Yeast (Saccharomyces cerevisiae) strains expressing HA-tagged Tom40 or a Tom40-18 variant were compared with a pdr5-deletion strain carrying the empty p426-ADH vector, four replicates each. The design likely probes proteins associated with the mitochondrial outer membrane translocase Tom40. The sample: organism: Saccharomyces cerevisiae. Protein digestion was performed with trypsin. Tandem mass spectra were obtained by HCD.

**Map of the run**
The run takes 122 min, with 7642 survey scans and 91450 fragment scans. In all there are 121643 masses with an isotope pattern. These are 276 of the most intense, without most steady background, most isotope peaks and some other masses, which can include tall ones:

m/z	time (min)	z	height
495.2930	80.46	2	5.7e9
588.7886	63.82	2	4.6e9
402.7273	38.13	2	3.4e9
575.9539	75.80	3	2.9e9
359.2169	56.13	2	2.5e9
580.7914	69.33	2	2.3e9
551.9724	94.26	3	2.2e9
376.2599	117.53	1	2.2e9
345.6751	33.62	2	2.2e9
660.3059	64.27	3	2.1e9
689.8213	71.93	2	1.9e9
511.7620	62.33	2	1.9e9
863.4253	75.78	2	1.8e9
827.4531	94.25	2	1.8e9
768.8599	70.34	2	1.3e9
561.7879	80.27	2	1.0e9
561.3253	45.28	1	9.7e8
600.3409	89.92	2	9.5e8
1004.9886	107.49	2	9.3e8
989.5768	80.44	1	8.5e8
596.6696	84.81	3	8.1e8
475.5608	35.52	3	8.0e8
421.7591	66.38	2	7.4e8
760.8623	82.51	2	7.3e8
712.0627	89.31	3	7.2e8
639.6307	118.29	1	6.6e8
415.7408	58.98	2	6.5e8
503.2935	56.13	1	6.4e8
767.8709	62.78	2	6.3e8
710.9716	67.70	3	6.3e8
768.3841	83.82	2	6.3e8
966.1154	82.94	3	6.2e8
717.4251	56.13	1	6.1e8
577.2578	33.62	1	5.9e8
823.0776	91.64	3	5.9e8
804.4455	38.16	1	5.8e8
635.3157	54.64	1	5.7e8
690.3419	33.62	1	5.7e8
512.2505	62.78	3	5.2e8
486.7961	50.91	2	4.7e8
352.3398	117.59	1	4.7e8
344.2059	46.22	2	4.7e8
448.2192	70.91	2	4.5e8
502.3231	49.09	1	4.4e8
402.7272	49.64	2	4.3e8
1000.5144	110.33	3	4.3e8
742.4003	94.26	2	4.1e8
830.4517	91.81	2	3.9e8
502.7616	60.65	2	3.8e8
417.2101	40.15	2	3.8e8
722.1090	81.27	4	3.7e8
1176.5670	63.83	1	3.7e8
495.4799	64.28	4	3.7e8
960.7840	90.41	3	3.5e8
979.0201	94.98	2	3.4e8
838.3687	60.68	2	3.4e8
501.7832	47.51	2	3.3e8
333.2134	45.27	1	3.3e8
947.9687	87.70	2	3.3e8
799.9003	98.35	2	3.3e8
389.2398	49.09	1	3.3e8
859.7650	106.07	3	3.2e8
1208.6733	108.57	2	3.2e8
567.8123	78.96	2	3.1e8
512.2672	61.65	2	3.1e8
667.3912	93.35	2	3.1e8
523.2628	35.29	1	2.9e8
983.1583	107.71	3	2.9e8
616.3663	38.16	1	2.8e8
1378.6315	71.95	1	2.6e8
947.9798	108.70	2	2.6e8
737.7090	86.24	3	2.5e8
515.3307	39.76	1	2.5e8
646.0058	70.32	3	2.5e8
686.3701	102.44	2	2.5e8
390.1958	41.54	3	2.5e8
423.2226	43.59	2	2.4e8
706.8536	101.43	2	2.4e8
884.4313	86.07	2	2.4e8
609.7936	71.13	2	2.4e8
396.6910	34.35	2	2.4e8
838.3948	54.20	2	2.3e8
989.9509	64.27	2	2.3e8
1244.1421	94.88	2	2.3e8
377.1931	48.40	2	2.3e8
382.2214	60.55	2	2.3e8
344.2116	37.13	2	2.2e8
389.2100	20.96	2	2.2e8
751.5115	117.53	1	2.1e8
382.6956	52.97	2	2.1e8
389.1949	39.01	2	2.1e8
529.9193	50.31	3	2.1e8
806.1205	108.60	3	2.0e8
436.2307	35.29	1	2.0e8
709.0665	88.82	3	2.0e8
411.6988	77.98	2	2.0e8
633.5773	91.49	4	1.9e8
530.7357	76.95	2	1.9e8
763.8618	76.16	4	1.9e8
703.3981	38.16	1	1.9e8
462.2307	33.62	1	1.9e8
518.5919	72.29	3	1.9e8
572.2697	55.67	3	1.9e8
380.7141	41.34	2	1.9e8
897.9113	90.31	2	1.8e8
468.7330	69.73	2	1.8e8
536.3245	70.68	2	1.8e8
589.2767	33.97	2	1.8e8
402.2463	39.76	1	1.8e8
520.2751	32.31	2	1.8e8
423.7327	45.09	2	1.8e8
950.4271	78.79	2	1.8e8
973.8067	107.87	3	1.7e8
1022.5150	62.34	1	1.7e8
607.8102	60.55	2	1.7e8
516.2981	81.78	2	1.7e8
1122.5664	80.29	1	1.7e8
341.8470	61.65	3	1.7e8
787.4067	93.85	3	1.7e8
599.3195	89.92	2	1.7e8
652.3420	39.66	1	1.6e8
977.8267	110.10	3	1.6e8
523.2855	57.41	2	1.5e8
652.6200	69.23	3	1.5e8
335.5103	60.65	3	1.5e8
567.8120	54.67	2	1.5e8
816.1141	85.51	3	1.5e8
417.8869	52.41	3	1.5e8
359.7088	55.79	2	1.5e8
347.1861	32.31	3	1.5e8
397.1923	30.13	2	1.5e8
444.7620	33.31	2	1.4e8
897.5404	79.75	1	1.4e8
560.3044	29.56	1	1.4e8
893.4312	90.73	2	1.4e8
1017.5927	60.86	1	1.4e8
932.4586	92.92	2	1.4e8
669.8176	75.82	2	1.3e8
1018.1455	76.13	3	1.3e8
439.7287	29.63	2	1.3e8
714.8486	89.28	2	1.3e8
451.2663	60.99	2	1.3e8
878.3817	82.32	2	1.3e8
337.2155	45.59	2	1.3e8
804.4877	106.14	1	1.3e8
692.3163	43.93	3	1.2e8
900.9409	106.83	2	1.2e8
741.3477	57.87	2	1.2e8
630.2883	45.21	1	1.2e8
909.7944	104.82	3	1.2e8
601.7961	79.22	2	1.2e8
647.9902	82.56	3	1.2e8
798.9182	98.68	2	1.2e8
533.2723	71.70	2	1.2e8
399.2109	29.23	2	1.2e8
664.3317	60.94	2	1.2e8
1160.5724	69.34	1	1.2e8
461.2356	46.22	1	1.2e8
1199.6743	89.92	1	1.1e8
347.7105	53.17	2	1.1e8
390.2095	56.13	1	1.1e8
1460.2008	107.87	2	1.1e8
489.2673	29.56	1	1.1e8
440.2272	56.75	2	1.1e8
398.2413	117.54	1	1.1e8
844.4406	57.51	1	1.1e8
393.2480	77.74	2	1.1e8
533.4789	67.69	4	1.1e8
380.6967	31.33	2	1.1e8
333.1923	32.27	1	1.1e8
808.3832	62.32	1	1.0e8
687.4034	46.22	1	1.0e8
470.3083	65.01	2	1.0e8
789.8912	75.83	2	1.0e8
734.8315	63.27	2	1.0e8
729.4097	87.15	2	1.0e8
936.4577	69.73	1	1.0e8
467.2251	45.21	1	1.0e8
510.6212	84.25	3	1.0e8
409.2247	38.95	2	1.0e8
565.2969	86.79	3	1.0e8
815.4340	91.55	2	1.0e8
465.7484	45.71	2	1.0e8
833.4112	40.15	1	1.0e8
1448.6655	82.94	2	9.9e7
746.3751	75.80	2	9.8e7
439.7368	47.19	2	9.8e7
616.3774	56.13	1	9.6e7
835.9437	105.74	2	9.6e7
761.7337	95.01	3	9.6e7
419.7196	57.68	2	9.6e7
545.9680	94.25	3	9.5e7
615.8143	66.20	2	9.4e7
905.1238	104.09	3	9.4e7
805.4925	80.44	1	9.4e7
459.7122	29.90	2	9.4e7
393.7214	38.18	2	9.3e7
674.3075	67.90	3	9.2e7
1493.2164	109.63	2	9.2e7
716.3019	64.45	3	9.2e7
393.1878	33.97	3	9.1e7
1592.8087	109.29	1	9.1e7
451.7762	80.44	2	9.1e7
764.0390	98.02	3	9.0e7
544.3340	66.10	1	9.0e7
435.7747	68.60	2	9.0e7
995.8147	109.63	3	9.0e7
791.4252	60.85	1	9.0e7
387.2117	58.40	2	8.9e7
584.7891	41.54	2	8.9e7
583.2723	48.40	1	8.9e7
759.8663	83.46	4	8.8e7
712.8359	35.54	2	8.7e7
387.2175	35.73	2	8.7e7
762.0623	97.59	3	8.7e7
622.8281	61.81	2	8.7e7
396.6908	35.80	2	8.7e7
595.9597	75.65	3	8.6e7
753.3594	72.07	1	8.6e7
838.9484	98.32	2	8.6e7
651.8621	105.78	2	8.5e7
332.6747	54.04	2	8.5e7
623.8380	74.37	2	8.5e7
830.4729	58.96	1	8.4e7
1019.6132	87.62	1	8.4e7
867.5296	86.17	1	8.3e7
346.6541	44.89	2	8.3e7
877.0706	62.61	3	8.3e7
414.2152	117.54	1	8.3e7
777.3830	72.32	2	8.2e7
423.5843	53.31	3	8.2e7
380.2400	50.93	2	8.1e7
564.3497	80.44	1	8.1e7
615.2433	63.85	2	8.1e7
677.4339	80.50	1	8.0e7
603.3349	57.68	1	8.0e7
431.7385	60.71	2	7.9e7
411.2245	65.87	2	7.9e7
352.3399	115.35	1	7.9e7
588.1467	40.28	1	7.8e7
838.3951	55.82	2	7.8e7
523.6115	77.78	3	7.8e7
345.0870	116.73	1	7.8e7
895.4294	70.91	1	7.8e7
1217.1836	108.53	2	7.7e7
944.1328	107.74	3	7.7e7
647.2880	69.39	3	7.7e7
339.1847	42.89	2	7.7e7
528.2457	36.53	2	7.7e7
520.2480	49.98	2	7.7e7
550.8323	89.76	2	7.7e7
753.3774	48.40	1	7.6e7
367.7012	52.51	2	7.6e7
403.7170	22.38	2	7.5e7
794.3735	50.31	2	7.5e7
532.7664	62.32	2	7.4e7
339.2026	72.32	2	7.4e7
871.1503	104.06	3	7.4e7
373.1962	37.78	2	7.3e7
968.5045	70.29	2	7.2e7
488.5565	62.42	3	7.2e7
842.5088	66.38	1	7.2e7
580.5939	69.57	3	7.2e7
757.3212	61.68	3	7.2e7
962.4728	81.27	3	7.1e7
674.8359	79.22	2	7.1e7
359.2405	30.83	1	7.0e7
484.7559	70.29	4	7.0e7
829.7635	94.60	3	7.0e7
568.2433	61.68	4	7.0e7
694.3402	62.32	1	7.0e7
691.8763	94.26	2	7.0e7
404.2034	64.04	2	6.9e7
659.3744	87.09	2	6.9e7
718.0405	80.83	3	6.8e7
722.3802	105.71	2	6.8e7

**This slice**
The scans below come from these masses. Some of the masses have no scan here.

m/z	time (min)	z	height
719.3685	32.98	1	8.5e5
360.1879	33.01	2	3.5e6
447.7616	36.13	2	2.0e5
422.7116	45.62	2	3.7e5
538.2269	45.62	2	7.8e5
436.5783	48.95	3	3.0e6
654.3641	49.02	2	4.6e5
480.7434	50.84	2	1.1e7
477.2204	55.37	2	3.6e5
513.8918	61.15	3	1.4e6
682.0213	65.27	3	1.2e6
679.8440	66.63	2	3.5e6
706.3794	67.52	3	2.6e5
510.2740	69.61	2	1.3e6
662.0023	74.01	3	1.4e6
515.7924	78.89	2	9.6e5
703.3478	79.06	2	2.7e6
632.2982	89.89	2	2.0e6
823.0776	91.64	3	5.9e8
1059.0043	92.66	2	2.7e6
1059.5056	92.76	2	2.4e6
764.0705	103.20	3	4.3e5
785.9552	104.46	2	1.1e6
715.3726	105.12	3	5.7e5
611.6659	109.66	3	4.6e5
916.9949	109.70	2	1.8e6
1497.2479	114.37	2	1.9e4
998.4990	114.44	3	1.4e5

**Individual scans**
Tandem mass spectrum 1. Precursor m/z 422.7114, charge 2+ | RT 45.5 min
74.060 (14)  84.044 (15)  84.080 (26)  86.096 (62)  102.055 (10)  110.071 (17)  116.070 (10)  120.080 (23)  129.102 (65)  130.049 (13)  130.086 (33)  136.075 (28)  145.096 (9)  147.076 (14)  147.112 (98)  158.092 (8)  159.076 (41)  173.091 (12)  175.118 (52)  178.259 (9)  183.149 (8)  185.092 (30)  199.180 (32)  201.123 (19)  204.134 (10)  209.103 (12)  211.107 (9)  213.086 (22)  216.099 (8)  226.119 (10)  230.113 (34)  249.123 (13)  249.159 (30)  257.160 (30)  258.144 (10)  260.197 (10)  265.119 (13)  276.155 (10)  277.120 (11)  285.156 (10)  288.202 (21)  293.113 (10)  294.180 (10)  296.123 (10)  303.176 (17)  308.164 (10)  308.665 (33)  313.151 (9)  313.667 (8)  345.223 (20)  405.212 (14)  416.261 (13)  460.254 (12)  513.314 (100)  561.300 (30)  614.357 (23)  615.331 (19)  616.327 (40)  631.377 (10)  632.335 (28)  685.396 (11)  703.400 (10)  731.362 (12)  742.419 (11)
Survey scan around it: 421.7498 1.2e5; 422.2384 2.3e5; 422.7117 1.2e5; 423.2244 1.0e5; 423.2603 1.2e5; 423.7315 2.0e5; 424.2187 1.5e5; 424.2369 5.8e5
ID: DPATDVAR
Est. probability: 0.99
Lower-ranked matches: none found
Peak annotations:
m/z 175.118: y1
m/z 345.223: y3
m/z 460.254: y4
m/z 561.300: y5
m/z 632.335: y6
m/z 213.086: b2
m/z 158.092: y1-NH3
m/z 185.092: a2
m/z 74.060: Imm-T

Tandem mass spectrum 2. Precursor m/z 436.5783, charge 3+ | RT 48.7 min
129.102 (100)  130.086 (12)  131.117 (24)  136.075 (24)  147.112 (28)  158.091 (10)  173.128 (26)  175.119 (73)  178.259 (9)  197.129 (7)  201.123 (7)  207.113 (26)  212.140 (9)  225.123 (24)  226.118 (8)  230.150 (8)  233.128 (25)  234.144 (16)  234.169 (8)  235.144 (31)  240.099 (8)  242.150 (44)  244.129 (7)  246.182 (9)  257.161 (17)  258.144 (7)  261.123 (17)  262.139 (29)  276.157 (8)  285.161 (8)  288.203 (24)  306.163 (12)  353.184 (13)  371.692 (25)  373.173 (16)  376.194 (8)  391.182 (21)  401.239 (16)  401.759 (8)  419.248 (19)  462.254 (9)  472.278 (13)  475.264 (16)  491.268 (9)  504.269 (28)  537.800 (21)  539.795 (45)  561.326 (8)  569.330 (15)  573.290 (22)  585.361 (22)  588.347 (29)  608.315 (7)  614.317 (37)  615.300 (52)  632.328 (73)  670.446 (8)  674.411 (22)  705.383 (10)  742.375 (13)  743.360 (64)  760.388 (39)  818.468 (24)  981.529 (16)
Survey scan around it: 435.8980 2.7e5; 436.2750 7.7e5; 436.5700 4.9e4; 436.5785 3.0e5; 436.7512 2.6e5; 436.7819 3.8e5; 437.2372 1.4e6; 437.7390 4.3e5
ID: TKPYLDKVESK
Est. probability: 0.99
Lower-ranked matches: none found
Peak annotations:
m/z 147.112: y1
m/z 234.144: y2
m/z 462.254: y4
m/z 705.383: y6
m/z 818.468: y7
m/z 981.529: y8
m/z 491.268: y8++
m/z 539.795: y9++
m/z 230.150: b2
m/z 537.800: b9++
m/z 129.102: y1-H2O
m/z 130.086: y1-NH3
m/z 212.140: b2-H2O
m/z 136.075: Imm-Y

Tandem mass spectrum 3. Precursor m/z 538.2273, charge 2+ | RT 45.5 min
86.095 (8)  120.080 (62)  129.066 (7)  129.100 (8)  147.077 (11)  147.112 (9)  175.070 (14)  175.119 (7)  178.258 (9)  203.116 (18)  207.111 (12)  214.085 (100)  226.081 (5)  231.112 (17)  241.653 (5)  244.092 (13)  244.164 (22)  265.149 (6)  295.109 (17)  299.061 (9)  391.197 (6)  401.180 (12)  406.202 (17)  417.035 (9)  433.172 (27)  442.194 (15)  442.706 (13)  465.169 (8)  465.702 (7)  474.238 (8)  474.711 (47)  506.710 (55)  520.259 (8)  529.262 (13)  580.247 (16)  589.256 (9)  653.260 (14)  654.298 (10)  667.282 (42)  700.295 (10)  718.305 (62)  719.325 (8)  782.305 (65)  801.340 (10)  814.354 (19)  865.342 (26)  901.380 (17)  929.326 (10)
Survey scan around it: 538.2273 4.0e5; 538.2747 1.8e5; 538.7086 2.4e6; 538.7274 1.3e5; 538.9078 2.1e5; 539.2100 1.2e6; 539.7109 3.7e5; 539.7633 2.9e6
ID: SSSFSC[+71.0371]GSSR
Est. probability: 0.90
Lower-ranked matches: none found
Peak annotations:
m/z 175.119: y1
m/z 406.202: y4
m/z 580.247: y5
m/z 667.282: y6
m/z 814.354: y7
m/z 901.380: y8
m/z 175.070: b2
m/z 442.194: y8-H2O++
m/z 244.092: b3-H2O
m/z 147.077: a2
m/z 120.080: Imm-F

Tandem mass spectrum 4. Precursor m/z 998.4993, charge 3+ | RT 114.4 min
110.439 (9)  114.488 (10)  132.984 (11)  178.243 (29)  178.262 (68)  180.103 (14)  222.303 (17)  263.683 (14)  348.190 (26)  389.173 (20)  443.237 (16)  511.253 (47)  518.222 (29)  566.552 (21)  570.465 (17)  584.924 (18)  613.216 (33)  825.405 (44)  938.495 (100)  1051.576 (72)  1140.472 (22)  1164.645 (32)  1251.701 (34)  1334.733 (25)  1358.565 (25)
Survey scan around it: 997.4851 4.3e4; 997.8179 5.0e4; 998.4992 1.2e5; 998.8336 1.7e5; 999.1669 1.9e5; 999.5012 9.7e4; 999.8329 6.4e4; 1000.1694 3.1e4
ID: ASETFEFQAEITQLM(ox)SLIINTVYSNK
Est. probability: 0.90
Lower-ranked matches: none found
Peak annotations:
m/z 348.190: y3
m/z 511.253: y4
m/z 825.405: y7
m/z 938.495: y8
m/z 1051.576: y9
m/z 1164.645: y10
m/z 1251.701: y11
m/z 389.173: b4
m/z 1140.472: b10
m/z 1334.733: y12-CH4SO
m/z 518.222: b5-H2O

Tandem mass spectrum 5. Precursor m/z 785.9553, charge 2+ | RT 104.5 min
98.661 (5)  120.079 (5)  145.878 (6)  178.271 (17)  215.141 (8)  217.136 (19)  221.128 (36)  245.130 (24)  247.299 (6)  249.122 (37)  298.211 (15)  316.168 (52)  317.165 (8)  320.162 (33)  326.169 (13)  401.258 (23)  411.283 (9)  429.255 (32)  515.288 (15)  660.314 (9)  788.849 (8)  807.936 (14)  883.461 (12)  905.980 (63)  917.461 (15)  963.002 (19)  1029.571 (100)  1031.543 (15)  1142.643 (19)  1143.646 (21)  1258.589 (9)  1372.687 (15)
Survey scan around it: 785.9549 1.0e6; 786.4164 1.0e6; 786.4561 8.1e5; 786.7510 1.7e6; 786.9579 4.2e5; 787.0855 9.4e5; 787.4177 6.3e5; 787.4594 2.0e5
ID: MIAILPPANVASFVK
Est. probability: 0.85
Lower-ranked matches: none found
Peak annotations:
m/z 1029.571: y10
m/z 515.288: y10++
m/z 1142.643: y11
m/z 245.130: b2
m/z 316.168: b3
m/z 429.255: b4
m/z 217.136: a2
m/z 401.258: a4
m/z 298.211: internal IAI
m/z 120.079: Imm-F
m/z 1143.646: y11 iso1

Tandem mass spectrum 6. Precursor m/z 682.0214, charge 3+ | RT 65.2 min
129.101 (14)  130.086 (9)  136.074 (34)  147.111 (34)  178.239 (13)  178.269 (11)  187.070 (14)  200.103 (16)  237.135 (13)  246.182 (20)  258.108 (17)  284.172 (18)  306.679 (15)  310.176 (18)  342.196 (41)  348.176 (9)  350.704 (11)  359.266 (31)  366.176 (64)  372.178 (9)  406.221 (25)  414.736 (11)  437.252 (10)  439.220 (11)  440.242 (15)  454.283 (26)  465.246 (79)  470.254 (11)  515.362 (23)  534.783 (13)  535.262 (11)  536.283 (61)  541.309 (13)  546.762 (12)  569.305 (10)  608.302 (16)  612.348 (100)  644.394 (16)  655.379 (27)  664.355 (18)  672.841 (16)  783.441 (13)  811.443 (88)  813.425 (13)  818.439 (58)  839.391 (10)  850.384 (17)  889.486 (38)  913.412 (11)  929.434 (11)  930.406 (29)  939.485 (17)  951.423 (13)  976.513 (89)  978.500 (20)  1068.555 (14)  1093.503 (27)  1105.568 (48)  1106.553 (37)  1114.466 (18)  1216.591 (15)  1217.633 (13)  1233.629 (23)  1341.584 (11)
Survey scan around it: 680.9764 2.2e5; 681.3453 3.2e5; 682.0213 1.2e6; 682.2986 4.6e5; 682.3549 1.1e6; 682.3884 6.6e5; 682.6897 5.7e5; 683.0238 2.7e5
ID: RPSVTAAQQESAC[+71.0371]EGVLVK
Est. probability: 0.90
Lower-ranked matches: none found
Peak annotations:
m/z 147.111: y1
m/z 246.182: y2
m/z 359.266: y3
m/z 515.362: y5
m/z 644.394: y6
m/z 818.439: y7
m/z 889.486: y8
m/z 976.513: y9
m/z 1105.568: y10
m/z 1233.629: y11
m/z 541.309: b5
m/z 612.348: b6
m/z 306.679: b6++
m/z 342.196: b7++
m/z 811.443: b8
m/z 406.221: b8++
m/z 939.485: b9
m/z 470.254: b9++
m/z 1068.555: b10
m/z 534.783: b10++
m/z 129.101: y1-H2O
m/z 130.086: y1-NH3
m/z 1216.591: y11-NH3
m/z 608.302: y11-H2O++
m/z 237.135: b2-NH3
m/z 187.070: internal EG
m/z 200.103: internal AQ
m/z 258.108: internal QE

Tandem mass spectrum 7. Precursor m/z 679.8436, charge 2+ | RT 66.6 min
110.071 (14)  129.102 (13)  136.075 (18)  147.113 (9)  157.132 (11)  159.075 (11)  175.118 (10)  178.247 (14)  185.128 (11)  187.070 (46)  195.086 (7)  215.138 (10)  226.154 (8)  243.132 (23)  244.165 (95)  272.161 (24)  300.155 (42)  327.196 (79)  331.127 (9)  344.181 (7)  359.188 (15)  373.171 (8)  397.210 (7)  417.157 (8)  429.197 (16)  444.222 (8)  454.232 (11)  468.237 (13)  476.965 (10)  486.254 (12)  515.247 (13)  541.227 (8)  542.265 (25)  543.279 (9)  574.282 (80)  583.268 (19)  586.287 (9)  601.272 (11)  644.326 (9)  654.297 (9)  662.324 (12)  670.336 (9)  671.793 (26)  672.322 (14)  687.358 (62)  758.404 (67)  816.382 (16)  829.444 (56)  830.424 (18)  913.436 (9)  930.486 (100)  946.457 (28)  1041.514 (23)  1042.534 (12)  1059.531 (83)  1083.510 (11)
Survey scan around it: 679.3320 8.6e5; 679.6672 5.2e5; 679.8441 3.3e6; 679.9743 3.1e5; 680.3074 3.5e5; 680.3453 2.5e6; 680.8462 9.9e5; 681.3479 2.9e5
ID: DAIETAAISQDPK
Est. probability: 0.99
Lower-ranked matches: none found
Peak annotations:
m/z 147.113: y1
m/z 244.165: y2
m/z 359.188: y3
m/z 574.282: y5
m/z 758.404: y7
m/z 829.444: y8
m/z 930.486: y9
m/z 1059.531: y10
m/z 187.070: b2
m/z 300.155: b3
m/z 429.197: b4
m/z 672.322: b7
m/z 129.102: y1-H2O
m/z 226.154: y2-H2O
m/z 670.336: y6-NH3
m/z 1041.514: y10-H2O
m/z 583.268: b6-H2O
m/z 159.075: a2
m/z 272.161: a3
m/z 644.326: a7
m/z 157.132: internal AI-CO
m/z 185.128: internal AI
m/z 215.138: internal IE-CO
m/z 243.132: internal IE
m/z 331.127: internal SQD
m/z 344.181: internal IET
m/z 373.171: internal ETAA

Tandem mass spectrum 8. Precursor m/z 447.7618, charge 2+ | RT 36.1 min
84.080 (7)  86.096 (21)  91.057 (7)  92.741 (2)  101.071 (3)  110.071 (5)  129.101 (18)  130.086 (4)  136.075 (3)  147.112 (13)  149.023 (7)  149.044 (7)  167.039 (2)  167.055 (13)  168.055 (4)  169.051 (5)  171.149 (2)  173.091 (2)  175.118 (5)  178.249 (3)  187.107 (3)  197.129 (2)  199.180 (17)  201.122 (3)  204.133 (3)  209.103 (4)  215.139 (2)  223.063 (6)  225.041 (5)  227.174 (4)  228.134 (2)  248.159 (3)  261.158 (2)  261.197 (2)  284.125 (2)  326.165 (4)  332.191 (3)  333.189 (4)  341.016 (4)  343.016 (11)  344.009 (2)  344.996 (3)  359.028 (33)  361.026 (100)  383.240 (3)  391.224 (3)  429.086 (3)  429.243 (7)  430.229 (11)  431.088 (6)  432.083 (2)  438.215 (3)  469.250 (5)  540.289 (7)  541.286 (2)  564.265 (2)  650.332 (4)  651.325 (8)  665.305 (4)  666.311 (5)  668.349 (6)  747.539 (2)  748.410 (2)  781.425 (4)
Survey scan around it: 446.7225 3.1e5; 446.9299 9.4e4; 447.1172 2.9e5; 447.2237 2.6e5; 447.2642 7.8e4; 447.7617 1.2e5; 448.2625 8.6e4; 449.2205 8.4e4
ID: LLQAHANK
Est. probability: 0.99
Lower-ranked matches: none found
Peak annotations:
m/z 147.112: y1
m/z 261.158: y2
m/z 332.191: y3
m/z 469.250: y4
m/z 540.289: y5
m/z 668.349: y6
m/z 781.425: y7
m/z 391.224: y7++
m/z 227.174: b2
m/z 748.410: b7
m/z 129.101: y1-H2O
m/z 130.086: y1-NH3
m/z 651.325: y6-NH3
m/z 326.165: y6-NH3++
m/z 199.180: a2
m/z 84.080: Imm-K-NH3
m/z 86.096: Imm-L/I
m/z 101.071: Imm-Q
m/z 110.071: Imm-H

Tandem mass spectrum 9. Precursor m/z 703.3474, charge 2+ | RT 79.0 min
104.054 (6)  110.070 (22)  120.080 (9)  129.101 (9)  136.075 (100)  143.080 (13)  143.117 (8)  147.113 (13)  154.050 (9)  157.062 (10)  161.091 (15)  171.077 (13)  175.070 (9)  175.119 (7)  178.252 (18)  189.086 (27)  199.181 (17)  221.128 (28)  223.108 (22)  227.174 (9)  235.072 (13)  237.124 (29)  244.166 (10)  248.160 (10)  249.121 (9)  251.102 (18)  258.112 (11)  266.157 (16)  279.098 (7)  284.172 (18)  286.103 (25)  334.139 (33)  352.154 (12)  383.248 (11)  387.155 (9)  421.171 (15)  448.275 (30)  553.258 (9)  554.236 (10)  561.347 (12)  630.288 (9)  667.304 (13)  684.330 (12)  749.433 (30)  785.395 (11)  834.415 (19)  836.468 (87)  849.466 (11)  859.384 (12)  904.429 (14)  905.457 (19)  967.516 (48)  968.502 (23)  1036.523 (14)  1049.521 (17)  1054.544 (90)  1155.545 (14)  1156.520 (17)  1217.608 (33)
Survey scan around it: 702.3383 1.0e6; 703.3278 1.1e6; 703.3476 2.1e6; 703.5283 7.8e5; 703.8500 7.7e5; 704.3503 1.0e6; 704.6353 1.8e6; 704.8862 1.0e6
ID: STYSMSSTLSLTK
Est. probability: 0.99
Lower-ranked matches: none found
Peak annotations:
m/z 147.113: y1
m/z 248.160: y2
m/z 448.275: y4
m/z 749.433: y7
m/z 836.468: y8
m/z 967.516: y9
m/z 1054.544: y10
m/z 1217.608: y11
m/z 189.086: b2
m/z 352.154: b3
m/z 129.101: y1-H2O
m/z 1036.523: y10-H2O
m/z 171.077: b2-H2O
m/z 334.139: b3-H2O
m/z 421.171: b4-H2O
m/z 161.091: a2
m/z 157.062: internal SS-H2O
m/z 175.070: internal SS
m/z 223.108: internal YS-CO
m/z 251.102: internal YS
m/z 104.054: Imm-M
m/z 136.075: Imm-Y

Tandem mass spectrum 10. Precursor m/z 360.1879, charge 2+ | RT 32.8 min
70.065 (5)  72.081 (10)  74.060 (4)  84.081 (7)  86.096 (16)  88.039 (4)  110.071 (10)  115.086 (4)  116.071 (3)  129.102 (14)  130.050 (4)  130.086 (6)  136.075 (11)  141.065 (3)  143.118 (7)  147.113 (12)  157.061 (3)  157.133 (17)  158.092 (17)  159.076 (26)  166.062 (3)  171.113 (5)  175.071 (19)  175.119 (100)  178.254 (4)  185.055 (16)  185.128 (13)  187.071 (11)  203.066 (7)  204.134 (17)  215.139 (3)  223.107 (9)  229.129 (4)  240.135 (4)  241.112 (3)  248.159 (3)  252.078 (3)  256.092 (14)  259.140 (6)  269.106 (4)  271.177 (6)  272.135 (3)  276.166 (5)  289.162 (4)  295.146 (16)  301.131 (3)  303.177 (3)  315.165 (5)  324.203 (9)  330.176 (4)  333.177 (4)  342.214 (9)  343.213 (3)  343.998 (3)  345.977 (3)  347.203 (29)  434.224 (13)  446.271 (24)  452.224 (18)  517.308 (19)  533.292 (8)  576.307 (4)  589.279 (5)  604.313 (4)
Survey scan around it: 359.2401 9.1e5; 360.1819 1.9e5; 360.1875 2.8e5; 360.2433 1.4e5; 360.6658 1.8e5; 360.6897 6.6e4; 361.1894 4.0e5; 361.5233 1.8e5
ID: DSAVATR
Est. probability: 0.98
Lower-ranked matches: none found
Peak annotations:
m/z 175.119: y1
m/z 276.166: y2
m/z 347.203: y3
m/z 446.271: y4
m/z 517.308: y5
m/z 203.066: b2
m/z 158.092: y1-NH3
m/z 259.140: y2-NH3
m/z 330.176: y3-NH3
m/z 185.055: b2-H2O
m/z 256.092: b3-H2O
m/z 88.039: a1
m/z 175.071: a2
m/z 141.065: internal SA-H2O
m/z 143.118: internal AV-CO
m/z 159.076: internal SA
m/z 171.113: internal AV
m/z 72.081: Imm-V
m/z 74.060: Imm-T

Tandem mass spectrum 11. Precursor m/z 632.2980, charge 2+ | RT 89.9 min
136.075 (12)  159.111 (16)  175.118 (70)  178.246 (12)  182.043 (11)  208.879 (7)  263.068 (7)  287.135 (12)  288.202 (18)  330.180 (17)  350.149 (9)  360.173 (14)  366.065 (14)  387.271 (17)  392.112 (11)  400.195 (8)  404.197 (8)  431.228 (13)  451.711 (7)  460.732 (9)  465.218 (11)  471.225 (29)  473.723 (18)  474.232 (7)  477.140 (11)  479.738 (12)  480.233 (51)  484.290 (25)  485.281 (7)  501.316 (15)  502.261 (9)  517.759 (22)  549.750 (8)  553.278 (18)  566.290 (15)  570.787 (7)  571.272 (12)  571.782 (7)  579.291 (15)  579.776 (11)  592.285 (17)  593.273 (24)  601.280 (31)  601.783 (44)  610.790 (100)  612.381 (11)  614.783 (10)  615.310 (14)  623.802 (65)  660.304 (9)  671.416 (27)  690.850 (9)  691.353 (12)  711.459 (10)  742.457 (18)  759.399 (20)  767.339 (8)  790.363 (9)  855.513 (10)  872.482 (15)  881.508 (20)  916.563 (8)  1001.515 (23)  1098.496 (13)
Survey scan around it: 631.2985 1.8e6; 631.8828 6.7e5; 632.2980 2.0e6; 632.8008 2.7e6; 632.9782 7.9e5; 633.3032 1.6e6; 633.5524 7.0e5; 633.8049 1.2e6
ID: DM(ox)ELDENLLR
Est. probability: 0.70
Lower-ranked matches: none found
Peak annotations:
m/z 175.118: y1
m/z 288.202: y2
m/z 759.399: y6
m/z 872.482: y7
m/z 1001.515: y8
m/z 263.068: b2
m/z 392.112: b3

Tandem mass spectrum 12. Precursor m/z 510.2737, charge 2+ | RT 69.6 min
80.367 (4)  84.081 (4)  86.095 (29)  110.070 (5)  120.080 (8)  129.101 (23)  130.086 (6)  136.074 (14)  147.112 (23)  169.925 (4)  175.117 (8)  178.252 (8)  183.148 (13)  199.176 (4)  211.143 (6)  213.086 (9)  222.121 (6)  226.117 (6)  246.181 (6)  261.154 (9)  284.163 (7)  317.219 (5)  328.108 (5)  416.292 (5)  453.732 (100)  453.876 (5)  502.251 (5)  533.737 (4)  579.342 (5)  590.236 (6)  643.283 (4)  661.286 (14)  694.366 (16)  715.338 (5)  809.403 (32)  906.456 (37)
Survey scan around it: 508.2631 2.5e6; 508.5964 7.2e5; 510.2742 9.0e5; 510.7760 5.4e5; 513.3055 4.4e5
ID: LPDDYVAVK
Est. probability: 0.99
Lower-ranked matches: none found
Peak annotations:
m/z 147.112: y1
m/z 246.181: y2
m/z 317.219: y3
m/z 416.292: y4
m/z 579.342: y5
m/z 694.366: y6
m/z 809.403: y7
m/z 906.456: y8
m/z 453.732: y8++
m/z 211.143: b2
m/z 129.101: y1-H2O
m/z 130.086: y1-NH3
m/z 183.148: a2
m/z 213.086: internal PD
m/z 661.286: internal PDDYVA
m/z 84.081: Imm-K-NH3
m/z 86.095: Imm-L/I
m/z 136.074: Imm-Y

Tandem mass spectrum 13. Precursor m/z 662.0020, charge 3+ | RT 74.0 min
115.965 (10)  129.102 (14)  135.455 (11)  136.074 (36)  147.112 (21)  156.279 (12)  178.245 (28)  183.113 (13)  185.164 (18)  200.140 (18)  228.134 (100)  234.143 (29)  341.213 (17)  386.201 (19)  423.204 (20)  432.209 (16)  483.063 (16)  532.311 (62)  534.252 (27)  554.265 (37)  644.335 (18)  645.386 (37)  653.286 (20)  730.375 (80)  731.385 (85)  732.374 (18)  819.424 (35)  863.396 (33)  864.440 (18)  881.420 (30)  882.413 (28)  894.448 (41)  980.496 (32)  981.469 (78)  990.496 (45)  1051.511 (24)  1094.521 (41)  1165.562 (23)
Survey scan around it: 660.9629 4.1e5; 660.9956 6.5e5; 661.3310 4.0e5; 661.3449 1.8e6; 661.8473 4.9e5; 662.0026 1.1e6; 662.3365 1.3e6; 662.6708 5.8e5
ID: LVNHDNTSLGNC[+71.0371]IGQLSK
Est. probability: 0.90
Lower-ranked matches: none found
Peak annotations:
m/z 147.112: y1
m/z 234.143: y2
m/z 532.311: y5
m/z 645.386: y6
m/z 819.424: y7
m/z 990.496: y9
m/z 881.420: b8
m/z 1051.511: b10
m/z 1165.562: b11
m/z 129.102: y1-H2O
m/z 863.396: b8-H2O
m/z 432.209: b8-H2O++
m/z 185.164: a2
m/z 386.201: internal GQLS

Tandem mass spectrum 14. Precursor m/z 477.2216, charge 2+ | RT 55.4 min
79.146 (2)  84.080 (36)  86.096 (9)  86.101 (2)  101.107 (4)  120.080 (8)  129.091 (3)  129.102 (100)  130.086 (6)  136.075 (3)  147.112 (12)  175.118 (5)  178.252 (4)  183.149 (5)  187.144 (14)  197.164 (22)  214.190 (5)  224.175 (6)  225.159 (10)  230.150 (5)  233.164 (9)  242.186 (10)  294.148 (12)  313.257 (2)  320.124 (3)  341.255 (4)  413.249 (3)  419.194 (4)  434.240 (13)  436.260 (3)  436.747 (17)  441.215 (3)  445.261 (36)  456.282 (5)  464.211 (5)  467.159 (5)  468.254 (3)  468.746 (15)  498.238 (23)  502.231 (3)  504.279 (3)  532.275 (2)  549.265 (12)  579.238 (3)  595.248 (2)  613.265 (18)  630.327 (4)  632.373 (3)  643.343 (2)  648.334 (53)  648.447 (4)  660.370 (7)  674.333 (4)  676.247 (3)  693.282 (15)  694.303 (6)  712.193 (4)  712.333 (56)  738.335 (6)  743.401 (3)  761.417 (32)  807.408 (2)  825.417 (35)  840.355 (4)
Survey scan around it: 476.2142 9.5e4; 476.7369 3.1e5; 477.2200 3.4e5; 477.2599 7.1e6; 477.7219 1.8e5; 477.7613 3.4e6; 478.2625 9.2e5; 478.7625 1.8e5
ID: unidentified

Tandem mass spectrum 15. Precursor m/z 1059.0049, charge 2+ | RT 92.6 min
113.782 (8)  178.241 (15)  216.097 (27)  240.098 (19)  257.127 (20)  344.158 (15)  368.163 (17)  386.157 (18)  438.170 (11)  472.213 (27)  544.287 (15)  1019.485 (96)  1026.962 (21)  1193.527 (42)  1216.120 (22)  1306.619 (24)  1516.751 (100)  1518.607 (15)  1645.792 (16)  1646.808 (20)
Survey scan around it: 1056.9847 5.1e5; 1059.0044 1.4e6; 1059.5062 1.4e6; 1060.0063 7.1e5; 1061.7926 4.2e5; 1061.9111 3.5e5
ID: SQQQEPLLC[+71.0371]PSYQSYFK
Est. probability: 0.90
Lower-ranked matches: none found
Peak annotations:
m/z 544.287: y4
m/z 1019.485: y8
m/z 1193.527: y9
m/z 1306.619: y10
m/z 1516.751: y12
m/z 1645.792: y13
m/z 216.097: b2
m/z 344.158: b3
m/z 472.213: b4
m/z 257.127: internal QQ
m/z 1646.808: y13 iso1

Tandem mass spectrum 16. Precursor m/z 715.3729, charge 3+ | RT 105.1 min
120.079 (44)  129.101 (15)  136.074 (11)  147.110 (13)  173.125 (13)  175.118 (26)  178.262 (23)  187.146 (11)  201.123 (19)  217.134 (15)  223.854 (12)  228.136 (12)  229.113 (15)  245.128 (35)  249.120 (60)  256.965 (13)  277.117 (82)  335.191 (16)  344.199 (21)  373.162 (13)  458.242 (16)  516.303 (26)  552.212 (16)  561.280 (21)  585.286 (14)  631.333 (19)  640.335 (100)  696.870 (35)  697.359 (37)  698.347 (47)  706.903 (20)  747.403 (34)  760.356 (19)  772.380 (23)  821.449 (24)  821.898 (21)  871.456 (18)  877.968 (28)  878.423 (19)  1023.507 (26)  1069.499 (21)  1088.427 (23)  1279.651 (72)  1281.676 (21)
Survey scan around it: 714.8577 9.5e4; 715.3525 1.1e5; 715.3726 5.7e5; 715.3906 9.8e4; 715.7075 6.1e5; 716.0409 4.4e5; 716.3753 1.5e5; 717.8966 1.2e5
ID: FELNFTLPITAHEN(deam)DLIR
Est. probability: 0.90
Lower-ranked matches: none found
Peak annotations:
m/z 175.118: y1
m/z 516.303: y4
m/z 631.333: y5
m/z 1069.499: y9
m/z 1279.651: y11
m/z 640.335: y11++
m/z 696.870: y12++
m/z 747.403: y13++
m/z 877.968: y15++
m/z 277.117: b2
m/z 249.120: a2
m/z 120.079: Imm-F

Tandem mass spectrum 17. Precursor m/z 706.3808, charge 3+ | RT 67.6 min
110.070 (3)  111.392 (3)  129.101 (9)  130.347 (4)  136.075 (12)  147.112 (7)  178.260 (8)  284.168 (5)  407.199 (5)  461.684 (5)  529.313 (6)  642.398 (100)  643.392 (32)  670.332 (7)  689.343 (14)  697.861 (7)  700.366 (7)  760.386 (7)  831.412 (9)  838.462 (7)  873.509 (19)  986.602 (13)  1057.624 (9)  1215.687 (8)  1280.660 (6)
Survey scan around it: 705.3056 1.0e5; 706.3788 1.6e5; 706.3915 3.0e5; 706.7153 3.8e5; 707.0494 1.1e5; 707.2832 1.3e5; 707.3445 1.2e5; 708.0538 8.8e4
ID: KTM(ox)QPGTAAGTAINEEILKK
Est. probability: 0.90
Lower-ranked matches: none found
Peak annotations:
m/z 147.112: y1
m/z 873.509: y7
m/z 986.602: y8
m/z 1057.624: y9
m/z 529.313: y9++
m/z 1215.687: y11
m/z 831.412: b8
m/z 129.101: y1-H2O
m/z 407.199: b8-H2O++
m/z 700.366: precursor-H2O+++

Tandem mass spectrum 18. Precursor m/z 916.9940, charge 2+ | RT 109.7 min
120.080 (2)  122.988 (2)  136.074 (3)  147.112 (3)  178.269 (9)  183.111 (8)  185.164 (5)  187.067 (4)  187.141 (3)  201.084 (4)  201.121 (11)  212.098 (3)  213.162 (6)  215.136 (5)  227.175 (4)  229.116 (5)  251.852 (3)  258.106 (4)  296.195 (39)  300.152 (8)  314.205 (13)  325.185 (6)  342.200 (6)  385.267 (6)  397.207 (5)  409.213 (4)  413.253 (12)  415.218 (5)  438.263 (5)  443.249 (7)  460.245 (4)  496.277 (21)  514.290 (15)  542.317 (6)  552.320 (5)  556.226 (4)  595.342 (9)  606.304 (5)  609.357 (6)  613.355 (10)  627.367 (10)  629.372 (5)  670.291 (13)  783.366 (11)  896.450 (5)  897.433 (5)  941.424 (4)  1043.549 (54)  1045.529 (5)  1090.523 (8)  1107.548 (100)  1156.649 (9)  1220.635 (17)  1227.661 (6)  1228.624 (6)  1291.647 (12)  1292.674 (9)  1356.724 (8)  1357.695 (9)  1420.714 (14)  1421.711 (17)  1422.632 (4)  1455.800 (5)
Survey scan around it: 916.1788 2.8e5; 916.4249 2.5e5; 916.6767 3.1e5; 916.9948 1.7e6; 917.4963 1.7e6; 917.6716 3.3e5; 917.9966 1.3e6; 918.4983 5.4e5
ID: VTLVEALPNILNM(ox)FDK
Est. probability: 0.99
Lower-ranked matches: none found
Peak annotations:
m/z 147.112: y1
m/z 409.213: y3
m/z 670.291: y5
m/z 783.366: y6
m/z 896.450: y7
m/z 1107.548: y9
m/z 1220.635: y10
m/z 1291.647: y11
m/z 1420.714: y12
m/z 201.121: b2
m/z 314.205: b3
m/z 542.317: b5
m/z 613.355: b6
m/z 1043.549: y9-CH4SO
m/z 1090.523: y9-NH3
m/z 1227.661: y11-CH4SO
m/z 183.111: b2-H2O
m/z 296.195: b3-H2O
m/z 595.342: b6-H2O
m/z 215.136: internal TL
m/z 227.175: internal IL
m/z 229.116: internal VE
m/z 300.152: internal VEA
m/z 325.185: internal LPN
m/z 342.200: internal LVE
m/z 443.249: internal TLVE
m/z 120.080: Imm-F
m/z 1421.711: y12 iso1

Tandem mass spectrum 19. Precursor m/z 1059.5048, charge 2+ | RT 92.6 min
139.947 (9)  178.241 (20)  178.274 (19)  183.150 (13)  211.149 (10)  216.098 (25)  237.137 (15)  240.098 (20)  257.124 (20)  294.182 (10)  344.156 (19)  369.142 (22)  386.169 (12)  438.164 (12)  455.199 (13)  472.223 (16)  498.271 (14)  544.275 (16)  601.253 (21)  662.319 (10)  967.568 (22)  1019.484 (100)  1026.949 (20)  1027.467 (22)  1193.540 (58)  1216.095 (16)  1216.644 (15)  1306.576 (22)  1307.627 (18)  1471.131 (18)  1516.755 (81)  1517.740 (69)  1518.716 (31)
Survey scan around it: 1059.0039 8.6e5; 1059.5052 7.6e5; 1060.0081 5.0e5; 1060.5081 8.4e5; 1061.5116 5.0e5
ID: SQQQEPLLC[+71.0371]PSYQSYFK picked at isotope +1
Est. probability: 0.90
Lower-ranked matches: none found
Peak annotations:
m/z 294.182: y2
m/z 544.275: y4
m/z 1019.484: y8
m/z 1193.540: y9
m/z 1516.755: y12
m/z 216.098: b2
m/z 344.156: b3
m/z 472.223: b4
m/z 601.253: b5
m/z 257.124: internal QQ
m/z 386.169: internal QQE
m/z 498.271: internal PLLC[+71.0371]

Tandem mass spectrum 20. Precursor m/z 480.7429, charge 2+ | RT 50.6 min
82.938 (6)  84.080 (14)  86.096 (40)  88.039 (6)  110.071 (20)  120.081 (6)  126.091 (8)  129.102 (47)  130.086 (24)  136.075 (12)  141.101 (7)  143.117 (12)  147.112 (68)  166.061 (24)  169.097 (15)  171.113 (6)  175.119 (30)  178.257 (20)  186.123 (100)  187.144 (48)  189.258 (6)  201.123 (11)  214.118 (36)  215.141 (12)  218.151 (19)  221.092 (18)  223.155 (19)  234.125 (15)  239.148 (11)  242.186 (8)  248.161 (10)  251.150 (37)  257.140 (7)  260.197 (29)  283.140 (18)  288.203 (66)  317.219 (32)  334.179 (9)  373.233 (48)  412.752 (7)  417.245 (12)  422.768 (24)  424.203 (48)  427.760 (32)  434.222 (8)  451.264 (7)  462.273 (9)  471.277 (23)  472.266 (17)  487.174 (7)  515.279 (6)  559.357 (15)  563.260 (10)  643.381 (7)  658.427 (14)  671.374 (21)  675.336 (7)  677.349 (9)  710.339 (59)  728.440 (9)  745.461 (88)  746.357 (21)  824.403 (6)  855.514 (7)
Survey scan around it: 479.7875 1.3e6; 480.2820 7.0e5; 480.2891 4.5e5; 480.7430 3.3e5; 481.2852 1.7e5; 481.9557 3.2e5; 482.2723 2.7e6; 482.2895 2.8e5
ID: IHFESEAK
Est. probability: 0.99
Lower-ranked matches: none found
Peak annotations:
m/z 147.112: y1
m/z 218.151: y2
m/z 434.222: y4
m/z 563.260: y5
m/z 710.339: y6
m/z 424.203: y7++
m/z 251.150: b2
m/z 129.102: y1-H2O
m/z 130.086: y1-NH3
m/z 201.123: y2-NH3
m/z 223.155: a2
m/z 84.080: Imm-K-NH3
m/z 86.096: Imm-L/I
m/z 110.071: Imm-H
m/z 120.081: Imm-F

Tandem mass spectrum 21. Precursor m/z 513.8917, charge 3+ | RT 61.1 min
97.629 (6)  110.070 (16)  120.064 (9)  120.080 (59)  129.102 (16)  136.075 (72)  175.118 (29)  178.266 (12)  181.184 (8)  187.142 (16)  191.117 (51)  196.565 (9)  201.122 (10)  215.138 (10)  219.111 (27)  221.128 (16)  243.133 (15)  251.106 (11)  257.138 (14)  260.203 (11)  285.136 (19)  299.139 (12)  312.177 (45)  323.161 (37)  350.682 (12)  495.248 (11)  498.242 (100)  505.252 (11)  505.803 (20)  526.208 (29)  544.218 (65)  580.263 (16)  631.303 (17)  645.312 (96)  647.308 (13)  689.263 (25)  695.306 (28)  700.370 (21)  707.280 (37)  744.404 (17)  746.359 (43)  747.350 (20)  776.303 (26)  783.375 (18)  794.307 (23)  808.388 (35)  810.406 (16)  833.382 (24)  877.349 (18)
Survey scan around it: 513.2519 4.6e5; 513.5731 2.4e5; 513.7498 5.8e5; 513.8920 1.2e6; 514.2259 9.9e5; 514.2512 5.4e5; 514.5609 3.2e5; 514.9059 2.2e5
ID: HFDGSYSTFGEHR
Est. probability: 0.99
Lower-ranked matches: none found
Peak annotations:
m/z 175.118: y1
m/z 312.177: y2
m/z 498.242: y4
m/z 645.312: y5
m/z 323.161: y5++
m/z 746.359: y6
m/z 833.382: y7
m/z 285.136: b2
m/z 544.218: b5
m/z 707.280: b6
m/z 794.307: b7
m/z 526.208: b5-H2O
m/z 689.263: b6-H2O
m/z 776.303: b7-H2O
m/z 877.349: b8-H2O
m/z 257.138: a2
m/z 110.070: Imm-H
m/z 120.080: Imm-F
m/z 136.075: Imm-Y

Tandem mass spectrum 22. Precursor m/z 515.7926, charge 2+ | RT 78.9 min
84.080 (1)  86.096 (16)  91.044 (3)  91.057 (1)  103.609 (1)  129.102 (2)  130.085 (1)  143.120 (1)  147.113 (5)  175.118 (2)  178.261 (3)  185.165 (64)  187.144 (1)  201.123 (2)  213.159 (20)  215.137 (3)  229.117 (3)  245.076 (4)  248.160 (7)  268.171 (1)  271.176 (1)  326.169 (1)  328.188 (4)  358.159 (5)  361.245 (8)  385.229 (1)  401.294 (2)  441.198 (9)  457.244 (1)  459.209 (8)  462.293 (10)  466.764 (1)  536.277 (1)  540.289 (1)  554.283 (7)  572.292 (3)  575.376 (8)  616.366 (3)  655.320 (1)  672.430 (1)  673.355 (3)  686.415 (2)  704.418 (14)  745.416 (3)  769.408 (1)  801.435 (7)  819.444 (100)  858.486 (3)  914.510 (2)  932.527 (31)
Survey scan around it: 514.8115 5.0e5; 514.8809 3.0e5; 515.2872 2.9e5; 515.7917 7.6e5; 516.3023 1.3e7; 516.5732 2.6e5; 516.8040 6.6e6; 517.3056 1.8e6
ID: DIPDLTTKK
Est. probability: 0.90
Lower-ranked matches: none found
Peak annotations:
m/z 147.113: y1
m/z 229.117: b2
m/z 326.169: b3
m/z 441.198: b4
m/z 554.283: b5
m/z 655.320: b6
m/z 129.102: y1-H2O
m/z 130.085: y1-NH3
m/z 536.277: b5-H2O
m/z 201.123: a2
m/z 84.080: Imm-K-NH3
m/z 86.096: Imm-L/I
Probable co-eluting peptide: VLDELTLTK, charge 2, m/z 516.30; its peaks: b2 213.159, y2 248.160, b3 328.188, y3 361.245, y4 462.293, y5 575.376, y6 704.418, y7 819.444, y8 932.527

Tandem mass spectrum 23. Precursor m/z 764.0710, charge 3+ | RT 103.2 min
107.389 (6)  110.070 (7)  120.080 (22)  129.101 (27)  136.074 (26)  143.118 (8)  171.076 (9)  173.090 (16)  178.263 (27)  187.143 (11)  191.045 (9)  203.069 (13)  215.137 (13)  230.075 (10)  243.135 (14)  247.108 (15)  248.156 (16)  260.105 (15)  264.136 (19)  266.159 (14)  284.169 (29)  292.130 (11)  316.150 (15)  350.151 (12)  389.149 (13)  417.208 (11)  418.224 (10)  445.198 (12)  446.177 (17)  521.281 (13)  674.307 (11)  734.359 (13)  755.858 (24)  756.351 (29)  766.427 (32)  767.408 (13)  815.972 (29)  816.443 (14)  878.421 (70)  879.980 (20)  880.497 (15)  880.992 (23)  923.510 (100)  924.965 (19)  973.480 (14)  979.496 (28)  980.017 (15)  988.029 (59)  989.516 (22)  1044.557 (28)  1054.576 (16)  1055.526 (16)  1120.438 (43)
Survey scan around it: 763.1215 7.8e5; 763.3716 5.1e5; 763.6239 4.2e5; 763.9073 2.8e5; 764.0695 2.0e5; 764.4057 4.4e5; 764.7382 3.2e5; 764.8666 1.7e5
ID: SDLESQVESLREELIC[+71.0371]LKK
Est. probability: 0.90
Lower-ranked matches: none found
Peak annotations:
m/z 766.427: y12++
m/z 815.972: y13++
m/z 879.980: y14++
m/z 923.510: y15++
m/z 988.029: y16++
m/z 1044.557: y17++
m/z 203.069: b2
m/z 316.150: b3
m/z 445.198: b4
m/z 129.101: y1-H2O

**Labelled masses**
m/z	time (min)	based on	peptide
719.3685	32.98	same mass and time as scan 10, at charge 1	DSAVATR
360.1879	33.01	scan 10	DSAVATR
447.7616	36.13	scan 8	LLQAHANK
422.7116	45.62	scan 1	DPATDVAR
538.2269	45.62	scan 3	SSSFSC[+71.0371]GSSR
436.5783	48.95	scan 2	TKPYLDKVESK
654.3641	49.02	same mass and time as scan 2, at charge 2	TKPYLDKVESK
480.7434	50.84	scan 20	IHFESEAK
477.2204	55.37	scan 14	not assigned
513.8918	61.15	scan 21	HFDGSYSTFGEHR
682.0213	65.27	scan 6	RPSVTAAQQESAC[+71.0371]EGVLVK
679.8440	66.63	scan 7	DAIETAAISQDPK
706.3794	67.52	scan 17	KTM(ox)QPGTAAGTAINEEILKK
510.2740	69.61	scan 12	LPDDYVAVK
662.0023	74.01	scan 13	LVNHDNTSLGNC[+71.0371]IGQLSK
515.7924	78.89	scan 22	DIPDLTTKK
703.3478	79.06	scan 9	STYSMSSTLSLTK
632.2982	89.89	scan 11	DM(ox)ELDENLLR (uncertain)
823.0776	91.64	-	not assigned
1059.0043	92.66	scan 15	SQQQEPLLC[+71.0371]PSYQSYFK
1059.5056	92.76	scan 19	SQQQEPLLC[+71.0371]PSYQSYFK picked at isotope +1
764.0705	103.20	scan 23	SDLESQVESLREELIC[+71.0371]LKK
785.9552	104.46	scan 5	MIAILPPANVASFVK
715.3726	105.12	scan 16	FELNFTLPITAHEN(deam)DLIR
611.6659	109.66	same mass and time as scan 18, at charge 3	VTLVEALPNILNM(ox)FDK
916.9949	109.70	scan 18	VTLVEALPNILNM(ox)FDK
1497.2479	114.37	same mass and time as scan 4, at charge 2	ASETFEFQAEITQLM(ox)SLIINTVYSNK
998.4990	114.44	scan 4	ASETFEFQAEITQLM(ox)SLIINTVYSNK